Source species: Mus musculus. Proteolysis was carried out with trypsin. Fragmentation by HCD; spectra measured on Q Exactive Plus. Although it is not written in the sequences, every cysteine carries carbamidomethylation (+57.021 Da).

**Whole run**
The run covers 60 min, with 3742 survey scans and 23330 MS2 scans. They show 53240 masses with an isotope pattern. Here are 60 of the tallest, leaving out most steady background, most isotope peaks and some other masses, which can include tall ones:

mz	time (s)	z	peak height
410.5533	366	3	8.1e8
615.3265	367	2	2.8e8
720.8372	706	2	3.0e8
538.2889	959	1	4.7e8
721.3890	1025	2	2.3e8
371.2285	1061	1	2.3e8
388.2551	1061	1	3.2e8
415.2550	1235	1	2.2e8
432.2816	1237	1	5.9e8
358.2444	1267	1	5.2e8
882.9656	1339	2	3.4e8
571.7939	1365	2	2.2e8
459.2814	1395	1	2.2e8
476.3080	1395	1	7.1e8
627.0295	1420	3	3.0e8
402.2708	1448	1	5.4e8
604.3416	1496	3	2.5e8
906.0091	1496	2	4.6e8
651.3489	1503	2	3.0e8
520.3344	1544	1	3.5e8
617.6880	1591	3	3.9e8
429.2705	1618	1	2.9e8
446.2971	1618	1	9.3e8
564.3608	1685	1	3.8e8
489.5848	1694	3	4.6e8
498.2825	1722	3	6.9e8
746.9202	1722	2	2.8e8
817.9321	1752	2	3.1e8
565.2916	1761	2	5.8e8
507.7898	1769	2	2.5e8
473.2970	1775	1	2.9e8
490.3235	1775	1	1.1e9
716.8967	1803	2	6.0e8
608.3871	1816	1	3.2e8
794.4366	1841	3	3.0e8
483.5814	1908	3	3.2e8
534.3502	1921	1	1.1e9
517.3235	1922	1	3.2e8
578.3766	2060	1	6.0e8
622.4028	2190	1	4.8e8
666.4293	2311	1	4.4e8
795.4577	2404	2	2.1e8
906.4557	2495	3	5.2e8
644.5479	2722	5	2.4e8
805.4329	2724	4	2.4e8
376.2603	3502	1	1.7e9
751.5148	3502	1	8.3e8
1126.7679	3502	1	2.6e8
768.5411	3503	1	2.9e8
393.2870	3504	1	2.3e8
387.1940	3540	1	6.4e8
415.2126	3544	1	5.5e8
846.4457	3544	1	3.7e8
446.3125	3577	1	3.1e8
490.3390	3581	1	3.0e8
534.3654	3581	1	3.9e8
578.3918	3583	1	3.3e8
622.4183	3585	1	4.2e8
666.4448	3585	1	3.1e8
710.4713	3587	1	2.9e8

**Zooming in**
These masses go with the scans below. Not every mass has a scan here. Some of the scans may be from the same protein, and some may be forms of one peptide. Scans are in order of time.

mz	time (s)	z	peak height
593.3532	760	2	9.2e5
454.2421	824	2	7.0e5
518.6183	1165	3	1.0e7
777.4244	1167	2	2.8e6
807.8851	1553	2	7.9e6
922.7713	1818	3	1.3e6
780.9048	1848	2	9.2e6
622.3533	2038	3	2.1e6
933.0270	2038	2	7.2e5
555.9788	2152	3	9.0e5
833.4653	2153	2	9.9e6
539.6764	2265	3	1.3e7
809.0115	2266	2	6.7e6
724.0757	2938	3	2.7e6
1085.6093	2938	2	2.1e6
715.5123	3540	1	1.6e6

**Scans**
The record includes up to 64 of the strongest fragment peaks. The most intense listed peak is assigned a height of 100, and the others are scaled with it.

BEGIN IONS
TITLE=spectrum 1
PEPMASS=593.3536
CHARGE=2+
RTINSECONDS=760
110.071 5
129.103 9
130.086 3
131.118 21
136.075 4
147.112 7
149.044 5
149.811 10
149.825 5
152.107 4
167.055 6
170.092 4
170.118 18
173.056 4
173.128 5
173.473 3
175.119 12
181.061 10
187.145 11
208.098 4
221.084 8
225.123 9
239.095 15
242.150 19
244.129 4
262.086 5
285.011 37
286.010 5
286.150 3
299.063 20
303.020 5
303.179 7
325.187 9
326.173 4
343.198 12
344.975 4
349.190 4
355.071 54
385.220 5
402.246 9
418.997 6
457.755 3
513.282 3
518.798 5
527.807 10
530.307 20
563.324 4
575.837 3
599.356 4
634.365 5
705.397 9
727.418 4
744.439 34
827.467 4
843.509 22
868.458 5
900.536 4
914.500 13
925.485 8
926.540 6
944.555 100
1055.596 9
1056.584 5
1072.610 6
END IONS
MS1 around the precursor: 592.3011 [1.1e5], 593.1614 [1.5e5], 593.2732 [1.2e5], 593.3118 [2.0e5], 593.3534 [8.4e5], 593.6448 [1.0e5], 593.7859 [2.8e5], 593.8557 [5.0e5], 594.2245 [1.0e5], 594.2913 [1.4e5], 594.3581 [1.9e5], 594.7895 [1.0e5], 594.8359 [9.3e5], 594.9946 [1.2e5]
Best hit: IQTVK(+86.04)QVQR
Match probability: 0.90
Labelled peaks:
175.119: y1+
225.123: b2-NH3+
242.150: b2+
286.150: y2-NH3+
303.179: y2+
325.187: b3-H2O+
326.173: b3-NH3+
343.198: b3+
385.220: y3-NH3+
402.246: y3+
513.282: y4-NH3+
527.807: y8-H2O++
530.307: y4+
727.418: y5-NH3+
744.439: y5+
843.509: y6+
926.540: y7-H2O+
944.555: y7+
1055.596: y8-NH3+
1072.610: y8+

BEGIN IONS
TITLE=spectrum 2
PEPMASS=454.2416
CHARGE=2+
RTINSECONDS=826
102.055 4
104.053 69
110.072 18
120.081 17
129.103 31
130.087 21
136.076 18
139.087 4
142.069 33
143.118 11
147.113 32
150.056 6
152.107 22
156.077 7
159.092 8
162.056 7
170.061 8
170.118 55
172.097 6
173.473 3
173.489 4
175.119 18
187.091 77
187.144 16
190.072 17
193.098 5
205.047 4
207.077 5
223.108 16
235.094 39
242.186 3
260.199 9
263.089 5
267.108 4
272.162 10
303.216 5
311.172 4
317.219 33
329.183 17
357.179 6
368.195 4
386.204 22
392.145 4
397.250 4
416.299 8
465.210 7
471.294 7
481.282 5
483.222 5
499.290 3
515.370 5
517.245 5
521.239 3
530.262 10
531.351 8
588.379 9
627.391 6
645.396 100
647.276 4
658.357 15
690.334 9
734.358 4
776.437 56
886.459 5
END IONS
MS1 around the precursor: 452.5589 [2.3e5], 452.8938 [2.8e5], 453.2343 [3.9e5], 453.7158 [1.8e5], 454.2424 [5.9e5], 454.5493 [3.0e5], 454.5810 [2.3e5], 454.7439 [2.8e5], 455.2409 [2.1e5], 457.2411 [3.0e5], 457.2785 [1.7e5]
Best hit: MMGGK(+86.04)GLK
Match probability: 0.90
Labelled peaks:
104.053: imm M
129.103: y1-H2O+
130.087: y1-NH3+
147.113: y1+
235.094: a2+
242.186: y2-H2O+
260.199: y2+
263.089: b2+
317.219: y3+
329.183: internal-GGK(+86.04)
386.204: internal-GGK(+86.04)G
531.351: y4+
588.379: y5+
645.396: y6+
776.437: y7+

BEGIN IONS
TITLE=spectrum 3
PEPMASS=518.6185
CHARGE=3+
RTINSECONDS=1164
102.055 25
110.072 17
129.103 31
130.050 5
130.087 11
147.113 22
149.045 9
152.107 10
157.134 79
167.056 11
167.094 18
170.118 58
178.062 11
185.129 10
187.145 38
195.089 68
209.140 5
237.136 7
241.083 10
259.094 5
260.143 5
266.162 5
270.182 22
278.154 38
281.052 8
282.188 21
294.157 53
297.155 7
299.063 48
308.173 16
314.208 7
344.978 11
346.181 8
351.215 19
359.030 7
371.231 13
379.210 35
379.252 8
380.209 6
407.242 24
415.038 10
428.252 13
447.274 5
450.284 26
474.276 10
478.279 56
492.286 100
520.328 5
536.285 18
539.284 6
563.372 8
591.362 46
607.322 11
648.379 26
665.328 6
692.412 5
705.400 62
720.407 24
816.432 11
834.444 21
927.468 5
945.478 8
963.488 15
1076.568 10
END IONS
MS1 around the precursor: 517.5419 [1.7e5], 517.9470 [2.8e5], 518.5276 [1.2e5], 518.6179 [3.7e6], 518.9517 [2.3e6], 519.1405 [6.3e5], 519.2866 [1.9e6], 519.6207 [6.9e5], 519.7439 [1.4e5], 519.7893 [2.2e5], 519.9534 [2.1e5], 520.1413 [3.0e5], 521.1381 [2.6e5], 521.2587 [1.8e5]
Best hit: AIGHVIEEGGVK(+86.04)MK
Match probability: 0.90
Labelled peaks:
102.055: imm E
110.072: imm H
129.103: y1-H2O+
130.087: y1-NH3+
147.113: y1+
157.134: a2+
167.094: internal-GH-CO
185.129: b2+
195.089: internal-GH
209.140: internal-HV-CO
237.136: internal-HV
241.083: internal-EE-H2O
259.094: internal-EE
260.143: y2-H2O+
278.154: y2+
294.157: internal-GHV
308.173: internal-IGH
314.208: internal-VK(+86.04)
346.181: internal-K(+86.04)M
351.215: a4+
371.231: internal-GVK(+86.04)
379.210: b4+
407.242: internal-IGHV
428.252: internal-GGVK(+86.04)
450.284: a5+
474.276: y3-H2O+
478.279: b5+
492.286: y3+
563.372: a6+
591.362: b6+
648.379: y5+
692.412: a7+
705.400: y6+
720.407: b7+
816.432: y7-H2O+
834.444: y7+
945.478: b10-H2O+
963.488: b10+
1076.568: y9+

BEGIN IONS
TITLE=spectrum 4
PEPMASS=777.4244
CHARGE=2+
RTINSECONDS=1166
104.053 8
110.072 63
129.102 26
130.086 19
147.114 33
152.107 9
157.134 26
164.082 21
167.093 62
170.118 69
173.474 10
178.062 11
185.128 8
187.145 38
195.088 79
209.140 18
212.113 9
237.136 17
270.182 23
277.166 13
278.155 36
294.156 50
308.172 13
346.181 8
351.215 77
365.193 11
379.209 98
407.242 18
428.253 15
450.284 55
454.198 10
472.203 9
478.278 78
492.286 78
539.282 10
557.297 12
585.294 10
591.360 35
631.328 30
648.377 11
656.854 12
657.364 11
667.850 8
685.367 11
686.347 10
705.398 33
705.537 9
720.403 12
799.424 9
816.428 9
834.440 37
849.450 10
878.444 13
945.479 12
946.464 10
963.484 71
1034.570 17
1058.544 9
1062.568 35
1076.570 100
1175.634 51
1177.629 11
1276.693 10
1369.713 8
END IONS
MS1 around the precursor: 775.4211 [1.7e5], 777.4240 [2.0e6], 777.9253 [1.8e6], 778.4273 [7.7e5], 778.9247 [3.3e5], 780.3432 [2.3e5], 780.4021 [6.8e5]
The same neutral mass as scan 3, in a different charge state and at about the same time. Shared peaks include that scan's b10+, y1+, y2+, y3+, y5+, y6+, y7+ and y9+.
Best hit: AIGHVIEEGGVK(+86.04)MK
Match probability: 0.90
Labelled peaks:
104.053: imm M
110.072: imm H
129.102: y1-H2O+
130.086: y1-NH3+
147.114: y1+
157.134: a2+
167.093: internal-GH-CO
185.128: b2+
195.088: internal-GH
209.140: internal-HV-CO
237.136: internal-HV
278.155: y2+
294.156: internal-GHV
308.172: internal-IGH
346.181: internal-K(+86.04)M
351.215: a4+
379.209: b4+
407.242: internal-IGHV
428.253: internal-GGVK(+86.04)
450.284: a5+
478.278: b5+
492.286: y3+
591.360: b6+
648.377: y5+
656.854: y11++
685.367: y12++
705.398: y6+
720.403: b7+
816.428: y7-H2O+
834.440: y7+
849.450: b8+
945.479: b10-H2O+
946.464: y8-NH3+
963.484: b10+
1034.570: a11+
1058.544: y9-H2O+
1062.568: b11+
1076.570: y9+
1175.634: y10+
1276.693: b12+
1369.713: y12+

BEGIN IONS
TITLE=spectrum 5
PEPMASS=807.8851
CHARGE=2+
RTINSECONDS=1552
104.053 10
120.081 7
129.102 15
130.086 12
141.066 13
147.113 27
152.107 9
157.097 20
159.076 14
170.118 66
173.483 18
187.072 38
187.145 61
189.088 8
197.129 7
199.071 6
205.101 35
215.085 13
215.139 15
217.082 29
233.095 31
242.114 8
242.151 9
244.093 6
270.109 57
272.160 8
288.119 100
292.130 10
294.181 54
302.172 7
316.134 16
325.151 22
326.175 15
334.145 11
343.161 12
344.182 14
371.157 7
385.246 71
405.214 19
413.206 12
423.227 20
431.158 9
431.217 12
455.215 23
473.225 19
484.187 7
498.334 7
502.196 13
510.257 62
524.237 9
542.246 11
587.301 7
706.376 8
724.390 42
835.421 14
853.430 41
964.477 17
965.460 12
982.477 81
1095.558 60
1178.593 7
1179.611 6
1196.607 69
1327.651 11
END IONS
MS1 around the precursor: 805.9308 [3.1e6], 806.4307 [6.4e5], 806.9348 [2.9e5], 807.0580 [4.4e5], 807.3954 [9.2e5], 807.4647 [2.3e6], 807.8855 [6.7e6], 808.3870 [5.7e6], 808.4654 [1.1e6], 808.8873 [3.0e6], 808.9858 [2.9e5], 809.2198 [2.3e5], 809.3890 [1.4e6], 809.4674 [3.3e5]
Best hit: ADTMTLEEK(+86.04)SEFK
Match probability: 0.90
Labelled peaks:
104.053: imm M
120.081: imm F
129.102: y1-H2O+
130.086: y1-NH3+
147.113: y1+
159.076: a2+
187.072: b2+
187.145: internal-TL-CO
189.088: internal-DT-CO
197.129: internal-TL-H2O
199.071: internal-DT-H2O
205.101: internal-TM-CO
215.085: internal-TM-H2O
215.139: internal-TL
217.082: internal-DT
233.095: internal-TM
270.109: b3-H2O+
288.119: b3+
294.181: y2+
302.172: internal-K(+86.04)S
316.134: internal-TMT-H2O
334.145: internal-TMT
344.182: internal-EK(+86.04)
405.214: y3-H2O+
413.206: internal-EK(+86.04)S-H2O
423.227: y3+
431.217: internal-EK(+86.04)S
455.215: internal-EEK(+86.04)-H2O
473.225: internal-EEK(+86.04)
502.196: b5-H2O+
510.257: y4+
706.376: y5-H2O+
724.390: y5+
835.421: y6-H2O+
853.430: y6+
982.477: y7+
1095.558: y8+
1178.593: y9-H2O+
1196.607: y9+
1327.651: y10+

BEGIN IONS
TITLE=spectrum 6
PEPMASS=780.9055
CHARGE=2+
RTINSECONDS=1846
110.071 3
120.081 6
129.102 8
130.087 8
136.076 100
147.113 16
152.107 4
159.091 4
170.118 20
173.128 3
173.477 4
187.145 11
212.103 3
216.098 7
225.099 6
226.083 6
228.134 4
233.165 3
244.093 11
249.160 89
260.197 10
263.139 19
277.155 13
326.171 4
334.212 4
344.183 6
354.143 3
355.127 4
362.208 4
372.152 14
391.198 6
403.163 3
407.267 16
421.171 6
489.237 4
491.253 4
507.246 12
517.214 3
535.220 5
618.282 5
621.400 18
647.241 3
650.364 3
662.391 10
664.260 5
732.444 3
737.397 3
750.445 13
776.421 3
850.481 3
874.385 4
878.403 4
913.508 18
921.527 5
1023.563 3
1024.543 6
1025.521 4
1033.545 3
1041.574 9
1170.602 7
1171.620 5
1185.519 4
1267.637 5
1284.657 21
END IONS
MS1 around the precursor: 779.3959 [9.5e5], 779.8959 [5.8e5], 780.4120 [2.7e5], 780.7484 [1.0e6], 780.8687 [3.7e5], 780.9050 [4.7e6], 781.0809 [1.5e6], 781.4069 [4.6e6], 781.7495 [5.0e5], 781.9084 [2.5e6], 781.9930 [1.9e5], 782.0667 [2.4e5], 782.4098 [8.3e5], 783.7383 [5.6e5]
Best hit: YINEQYEK(+86.04)FLK
Match probability: 0.90
Labelled peaks:
120.081: imm F
129.102: y1-H2O+
130.087: y1-NH3+
136.076: imm Y
147.113: y1+
216.098: internal-NE-CO
226.083: internal-NE-H2O
228.134: internal-IN
244.093: internal-NE
249.160: a2+
260.197: y2+
277.155: b2+
326.171: internal-EK(+86.04)-H2O
334.212: internal-K(+86.04)F-CO
344.183: internal-EK(+86.04)
354.143: internal-NEQ-H2O
362.208: internal-K(+86.04)F
372.152: internal-NEQ
391.198: b3+
403.163: internal-EQY-H2O
407.267: y3+
421.171: internal-EQY
489.237: internal-YEK(+86.04)-H2O
491.253: internal-EK(+86.04)F
507.246: internal-YEK(+86.04)
535.220: internal-NEQY
621.400: y4+
750.445: y5+
913.508: y6+
1023.563: y7-H2O+
1024.543: y7-NH3+
1041.574: y7+
1170.602: y8+
1267.637: y9-NH3+
1284.657: y9+

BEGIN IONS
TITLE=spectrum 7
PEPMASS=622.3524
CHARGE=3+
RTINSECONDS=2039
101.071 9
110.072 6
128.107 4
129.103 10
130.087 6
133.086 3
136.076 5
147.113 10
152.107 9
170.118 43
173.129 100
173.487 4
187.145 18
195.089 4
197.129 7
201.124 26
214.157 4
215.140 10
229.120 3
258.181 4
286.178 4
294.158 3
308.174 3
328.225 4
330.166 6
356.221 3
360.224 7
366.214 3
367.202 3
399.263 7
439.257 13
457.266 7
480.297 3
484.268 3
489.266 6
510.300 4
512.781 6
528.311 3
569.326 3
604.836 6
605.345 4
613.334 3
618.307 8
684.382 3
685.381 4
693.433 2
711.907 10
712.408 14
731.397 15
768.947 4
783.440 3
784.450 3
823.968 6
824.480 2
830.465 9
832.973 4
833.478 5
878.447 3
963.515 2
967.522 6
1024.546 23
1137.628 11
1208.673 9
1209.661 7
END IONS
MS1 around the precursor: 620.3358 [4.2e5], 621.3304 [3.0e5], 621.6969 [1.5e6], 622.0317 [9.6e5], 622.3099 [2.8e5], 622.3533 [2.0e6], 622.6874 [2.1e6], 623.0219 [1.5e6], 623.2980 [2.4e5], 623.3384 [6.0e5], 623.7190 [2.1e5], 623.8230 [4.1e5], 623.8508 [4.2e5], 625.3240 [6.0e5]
Best hit: TVEIK(+86.04)AIGHVIEEGGVK
Match probability: 0.90
Labelled peaks:
110.072: imm H
129.103: y1-H2O+
130.087: y1-NH3+
147.113: y1+
152.107: y3++
173.129: a2+
195.089: internal-GH
201.124: b2+
229.120: internal-VE
286.178: y3-NH3+
294.158: internal-GHV
308.174: internal-IGH
328.225: internal-IK(+86.04)
330.166: b3+
360.224: y4+
399.263: internal-IK(+86.04)A
439.257: internal-EIK(+86.04)-H2O
457.266: internal-EIK(+86.04)
484.268: y9++
489.266: y5+
512.781: y10++
569.326: y11++
604.836: y12++
618.307: y6+
711.907: y13++
712.408: y13++ 13C
731.397: y7+
823.968: y15-H2O++
824.480: b7-NH3+
830.465: y8+
832.973: y15++
833.478: y15++ 13C
967.522: y9+
1024.546: y10+
1137.628: y11+
1208.673: y12+

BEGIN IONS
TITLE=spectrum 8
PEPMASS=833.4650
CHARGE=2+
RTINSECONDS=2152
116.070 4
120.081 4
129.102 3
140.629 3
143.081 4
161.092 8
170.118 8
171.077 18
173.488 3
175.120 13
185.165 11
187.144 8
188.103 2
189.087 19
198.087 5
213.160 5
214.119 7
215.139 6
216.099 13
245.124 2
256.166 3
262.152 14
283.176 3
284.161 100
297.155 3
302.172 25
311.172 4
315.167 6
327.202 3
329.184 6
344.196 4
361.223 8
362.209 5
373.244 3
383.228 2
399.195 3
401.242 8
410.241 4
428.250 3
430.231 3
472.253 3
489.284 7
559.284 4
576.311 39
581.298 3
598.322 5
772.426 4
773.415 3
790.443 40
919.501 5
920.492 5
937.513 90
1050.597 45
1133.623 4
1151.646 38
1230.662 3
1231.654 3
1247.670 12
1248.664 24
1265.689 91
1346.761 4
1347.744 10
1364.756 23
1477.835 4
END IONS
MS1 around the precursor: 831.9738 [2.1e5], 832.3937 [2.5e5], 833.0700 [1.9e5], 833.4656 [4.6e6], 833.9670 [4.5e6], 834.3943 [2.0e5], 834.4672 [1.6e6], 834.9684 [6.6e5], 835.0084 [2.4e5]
Best hit: STLVNTLFK(+86.04)SQVSR
Match probability: 0.90
Labelled peaks:
120.081: imm F
161.092: a2+
171.077: b2-H2O+
175.120: y1+
185.165: internal-LV-CO
187.144: internal-TL-CO
188.103: internal-NT-CO
189.087: b2+
198.087: internal-NT-H2O
213.160: internal-LV
214.119: internal-VN
215.139: internal-TL
216.099: internal-NT
245.124: y2-NH3+
262.152: y2+
284.161: b3-H2O+
297.155: internal-VNT-H2O
302.172: b3+
311.172: internal-NTL-H2O
315.167: internal-VNT
327.202: internal-LVN
329.184: internal-NTL
344.196: y3-NH3+
361.223: y3+
362.209: internal-FK(+86.04)
373.244: a4+
383.228: b4-H2O+
401.242: b4+
428.250: internal-TLVN
430.231: internal-K(+86.04)SQ
472.253: y4-NH3+
489.284: y4+
559.284: y5-NH3+
576.311: y5+
598.322: b6-H2O+
772.426: y6-H2O+
773.415: y6-NH3+
790.443: y6+
919.501: y7-H2O+
920.492: y7-NH3+
937.513: y7+
1050.597: y8+
1151.646: y9+
1247.670: y10-H2O+
1248.664: y10-NH3+
1265.689: y10+
1364.756: y11+
1477.835: y12+

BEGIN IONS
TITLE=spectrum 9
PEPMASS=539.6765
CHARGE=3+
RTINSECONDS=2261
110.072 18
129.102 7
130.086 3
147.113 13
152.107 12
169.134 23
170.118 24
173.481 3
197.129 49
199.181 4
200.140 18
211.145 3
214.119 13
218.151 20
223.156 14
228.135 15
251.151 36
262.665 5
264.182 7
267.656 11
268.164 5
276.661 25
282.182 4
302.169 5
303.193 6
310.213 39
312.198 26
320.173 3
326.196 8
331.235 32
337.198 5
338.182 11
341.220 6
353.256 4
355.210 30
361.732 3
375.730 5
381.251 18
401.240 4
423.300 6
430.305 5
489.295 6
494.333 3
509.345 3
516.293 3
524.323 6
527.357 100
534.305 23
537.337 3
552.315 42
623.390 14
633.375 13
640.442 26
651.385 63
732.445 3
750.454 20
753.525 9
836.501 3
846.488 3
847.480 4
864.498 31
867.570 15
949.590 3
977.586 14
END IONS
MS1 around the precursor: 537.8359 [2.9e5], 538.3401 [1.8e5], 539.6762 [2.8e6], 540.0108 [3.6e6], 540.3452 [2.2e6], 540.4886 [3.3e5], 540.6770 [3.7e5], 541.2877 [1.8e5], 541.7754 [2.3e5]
Best hit: HLSK(+86.04)VVNIIPVIAK
Match probability: 0.90
Labelled peaks:
110.072: imm H
129.102: y1-H2O+
130.086: y1-NH3+
147.113: y1+
169.134: internal-PV-CO
197.129: internal-PV
200.140: y2-H2O+
211.145: internal-IP
214.119: internal-VN
218.151: y2+
223.156: a2+
228.135: internal-NI
251.151: b2+
264.182: y5++
267.656: b4-H2O++
276.661: b4++
310.213: internal-IPV
320.173: b3-H2O+
326.196: b5++
331.235: y3+
338.182: b3+
341.220: internal-NII
375.730: b6++
381.251: internal-PVIA
401.240: internal-SK(+86.04)V
423.300: internal-IIPV
430.305: y4+
489.295: b8++
524.323: a4+
527.357: y5+
534.305: b4-H2O+
552.315: b4+
623.390: a5+
633.375: b5-H2O+
640.442: y6+
651.385: b5+
732.445: b6-H2O+
750.454: b6+
753.525: y7+
836.501: a7+
846.488: b7-H2O+
864.498: b7+
867.570: y8+
949.590: a8+
977.586: b8+

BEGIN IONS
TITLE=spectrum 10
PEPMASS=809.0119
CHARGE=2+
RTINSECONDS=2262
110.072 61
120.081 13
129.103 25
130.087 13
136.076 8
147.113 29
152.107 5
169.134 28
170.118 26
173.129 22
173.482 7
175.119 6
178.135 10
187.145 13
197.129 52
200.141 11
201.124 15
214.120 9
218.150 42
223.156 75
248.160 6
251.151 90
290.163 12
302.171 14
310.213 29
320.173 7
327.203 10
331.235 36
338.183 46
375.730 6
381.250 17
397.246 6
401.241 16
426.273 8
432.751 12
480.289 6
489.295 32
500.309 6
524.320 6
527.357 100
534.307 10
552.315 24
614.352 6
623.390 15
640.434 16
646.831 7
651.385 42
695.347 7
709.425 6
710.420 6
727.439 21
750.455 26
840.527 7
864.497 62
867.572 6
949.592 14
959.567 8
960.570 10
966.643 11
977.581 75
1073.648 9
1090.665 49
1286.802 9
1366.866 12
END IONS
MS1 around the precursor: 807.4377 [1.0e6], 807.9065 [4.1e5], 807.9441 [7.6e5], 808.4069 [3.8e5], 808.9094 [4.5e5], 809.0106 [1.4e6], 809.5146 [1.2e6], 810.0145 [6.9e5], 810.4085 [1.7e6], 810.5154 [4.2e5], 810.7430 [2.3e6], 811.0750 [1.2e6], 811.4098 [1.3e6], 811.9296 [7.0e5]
Same neutral mass as scan 9, in a different charge state and at about the same time. The peaks in common include that scan's b7+, b8+, b8++, y1+, y2+, y3+, y5+ and y8+.
Best hit: HLSK(+86.04)VVNIIPVIAK
Match probability: 0.90
Labelled peaks:
110.072: imm H
129.103: y1-H2O+
130.087: y1-NH3+
147.113: y1+
169.134: internal-PV-CO
197.129: internal-PV
200.141: y2-H2O+
201.124: y2-NH3+
214.120: internal-VN
218.150: y2+
223.156: a2+
251.151: b2+
302.171: internal-SK(+86.04)
310.213: internal-IPV
320.173: b3-H2O+
327.203: internal-VNI
331.235: y3+
338.183: b3+
381.250: internal-PVIA
401.241: internal-SK(+86.04)V
426.273: internal-VVNI
432.751: b7++
480.289: b8-H2O++
489.295: b8++
500.309: internal-SK(+86.04)VV
524.320: a4+
527.357: y5+
534.307: b4-H2O+
552.315: b4+
623.390: a5+
651.385: b5+
727.439: b13-NH3++
750.455: b6+
864.497: b7+
867.572: y8+
949.592: a8+
959.567: b8-H2O+
966.643: y9+
977.581: b8+
1073.648: b9-NH3+
1090.665: b9+
1366.866: y12+

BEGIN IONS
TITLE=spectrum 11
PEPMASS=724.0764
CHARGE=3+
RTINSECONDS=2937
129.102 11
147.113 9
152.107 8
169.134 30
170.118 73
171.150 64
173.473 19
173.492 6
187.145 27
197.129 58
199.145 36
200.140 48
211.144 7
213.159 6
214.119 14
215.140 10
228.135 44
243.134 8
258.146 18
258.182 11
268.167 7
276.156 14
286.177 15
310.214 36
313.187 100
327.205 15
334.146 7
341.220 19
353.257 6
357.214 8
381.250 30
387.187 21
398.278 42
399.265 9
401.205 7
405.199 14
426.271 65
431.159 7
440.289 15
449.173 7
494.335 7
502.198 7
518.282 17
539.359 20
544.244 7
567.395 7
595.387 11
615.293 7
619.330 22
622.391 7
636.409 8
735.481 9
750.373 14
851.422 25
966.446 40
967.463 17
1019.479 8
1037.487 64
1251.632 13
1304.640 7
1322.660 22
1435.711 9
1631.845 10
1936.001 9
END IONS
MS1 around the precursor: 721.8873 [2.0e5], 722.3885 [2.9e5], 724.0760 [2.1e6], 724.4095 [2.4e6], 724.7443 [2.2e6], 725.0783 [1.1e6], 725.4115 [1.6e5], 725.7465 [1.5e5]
Best hit: VVNIIPVIAK(+86.04)ADTMTLEEK
Match probability: 0.90
Labelled peaks:
129.102: y1-H2O+
147.113: y1+
169.134: internal-PV-CO
171.150: a2+
187.145: internal-TL-CO
197.129: internal-PV
199.145: b2+
200.140: internal-NI-CO
211.144: internal-IP
213.159: internal-VI
214.119: internal-VN
215.140: internal-TL
228.135: internal-NI
243.134: internal-LE
258.146: y2-H2O+
258.182: internal-AK(+86.04)-CO
276.156: y2+
286.177: internal-AK(+86.04)
310.214: internal-IPV
313.187: b3+
327.205: internal-VNI
334.146: internal-TMT
341.220: internal-NII
357.214: internal-AK(+86.04)A
381.250: internal-PVIA
387.187: y3-H2O+
398.278: a4+
401.205: internal-K(+86.04)AD
405.199: y3+
426.271: b4+
440.289: internal-VNII
449.173: internal-DTMT
518.282: y4+
539.359: b5+
595.387: internal-PVIAK(+86.04)
619.330: y5+
636.409: b6+
735.481: b7+
750.373: y6+
851.422: y7+
966.446: y8+
1019.479: y9-H2O+
1037.487: y9+
1251.632: y10+
1304.640: y11-H2O+
1322.660: y11+
1631.845: y14+

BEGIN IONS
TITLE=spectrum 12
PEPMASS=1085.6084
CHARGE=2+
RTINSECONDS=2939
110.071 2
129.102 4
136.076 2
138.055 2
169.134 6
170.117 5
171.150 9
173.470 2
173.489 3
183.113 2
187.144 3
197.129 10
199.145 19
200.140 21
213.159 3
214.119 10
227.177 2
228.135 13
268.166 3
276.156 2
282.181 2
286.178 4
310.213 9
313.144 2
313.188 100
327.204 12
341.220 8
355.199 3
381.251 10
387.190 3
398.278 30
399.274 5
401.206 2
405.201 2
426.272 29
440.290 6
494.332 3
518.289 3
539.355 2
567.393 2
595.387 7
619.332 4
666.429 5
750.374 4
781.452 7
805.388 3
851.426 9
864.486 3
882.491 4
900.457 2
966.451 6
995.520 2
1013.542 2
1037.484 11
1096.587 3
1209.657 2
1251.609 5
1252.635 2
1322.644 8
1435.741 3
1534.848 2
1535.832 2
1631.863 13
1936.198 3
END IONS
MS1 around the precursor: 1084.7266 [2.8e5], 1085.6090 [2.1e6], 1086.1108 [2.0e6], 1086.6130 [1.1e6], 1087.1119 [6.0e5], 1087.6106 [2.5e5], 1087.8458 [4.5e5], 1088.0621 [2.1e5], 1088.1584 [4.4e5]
The same neutral mass as scan 11, at another charge and at about the same time. The peaks in common include scan 11's y5+, y6+, y7+, y8+, y9+, y10+, y11+ and y14+.
Best hit: VVNIIPVIAK(+86.04)ADTMTLEEK
Match probability: 0.90
Labelled peaks:
129.102: y1-H2O+
169.134: internal-PV-CO
171.150: a2+
197.129: internal-PV
199.145: b2+
200.140: internal-NI-CO
213.159: internal-VI
214.119: internal-VN
227.177: internal-II
228.135: internal-NI
276.156: y2+
286.178: internal-AK(+86.04)
310.213: internal-IPV
313.188: b3+
327.204: internal-VNI
341.220: internal-NII
381.251: internal-PVIA
387.190: y3-H2O+
398.278: a4+
401.206: internal-K(+86.04)AD
405.201: y3+
426.272: b4+
440.290: internal-VNII
518.289: y4+
539.355: b5+
595.387: internal-PVIAK(+86.04)
619.332: y5+
750.374: y6+
851.426: y7+
966.451: y8+
1037.484: y9+
1251.609: y10+
1322.644: y11+
1435.741: y12+
1534.848: b14-NH3+
1631.863: y14+

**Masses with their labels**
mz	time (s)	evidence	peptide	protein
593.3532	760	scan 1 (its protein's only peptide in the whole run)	IQTVK(+86.04)QVQR	Lxn (rests on one peptide)
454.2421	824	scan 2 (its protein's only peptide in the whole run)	MMGGK(+86.04)GLK	Gldc (rests on one peptide)
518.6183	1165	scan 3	AIGHVIEEGGVK(+86.04)MK	Septin3
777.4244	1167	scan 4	AIGHVIEEGGVK(+86.04)MK	Septin3
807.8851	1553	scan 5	ADTMTLEEK(+86.04)SEFK	Septin3
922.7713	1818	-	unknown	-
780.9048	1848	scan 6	YINEQYEK(+86.04)FLK	Septin3
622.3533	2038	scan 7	TVEIK(+86.04)AIGHVIEEGGVK	Septin3
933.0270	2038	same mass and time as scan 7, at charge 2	TVEIK(+86.04)AIGHVIEEGGVK	Septin3
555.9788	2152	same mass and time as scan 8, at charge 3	STLVNTLFK(+86.04)SQVSR	Septin3
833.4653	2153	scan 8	STLVNTLFK(+86.04)SQVSR	Septin3
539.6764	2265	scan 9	HLSK(+86.04)VVNIIPVIAK	Septin3
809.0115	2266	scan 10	HLSK(+86.04)VVNIIPVIAK	Septin3
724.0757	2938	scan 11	VVNIIPVIAK(+86.04)ADTMTLEEK	Septin3
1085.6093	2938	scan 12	VVNIIPVIAK(+86.04)ADTMTLEEK	Septin3
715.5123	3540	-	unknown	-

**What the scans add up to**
- Scans 3, 4, 5, 6, 7, 8, 9, 10, 11 and 12: 7 peptides of Neuronal-specific septin-3 (Septin3, Q9Z1S5). These scans cover residues 75-88, 102-120, 145-155 and 195-221 of its 350 residues.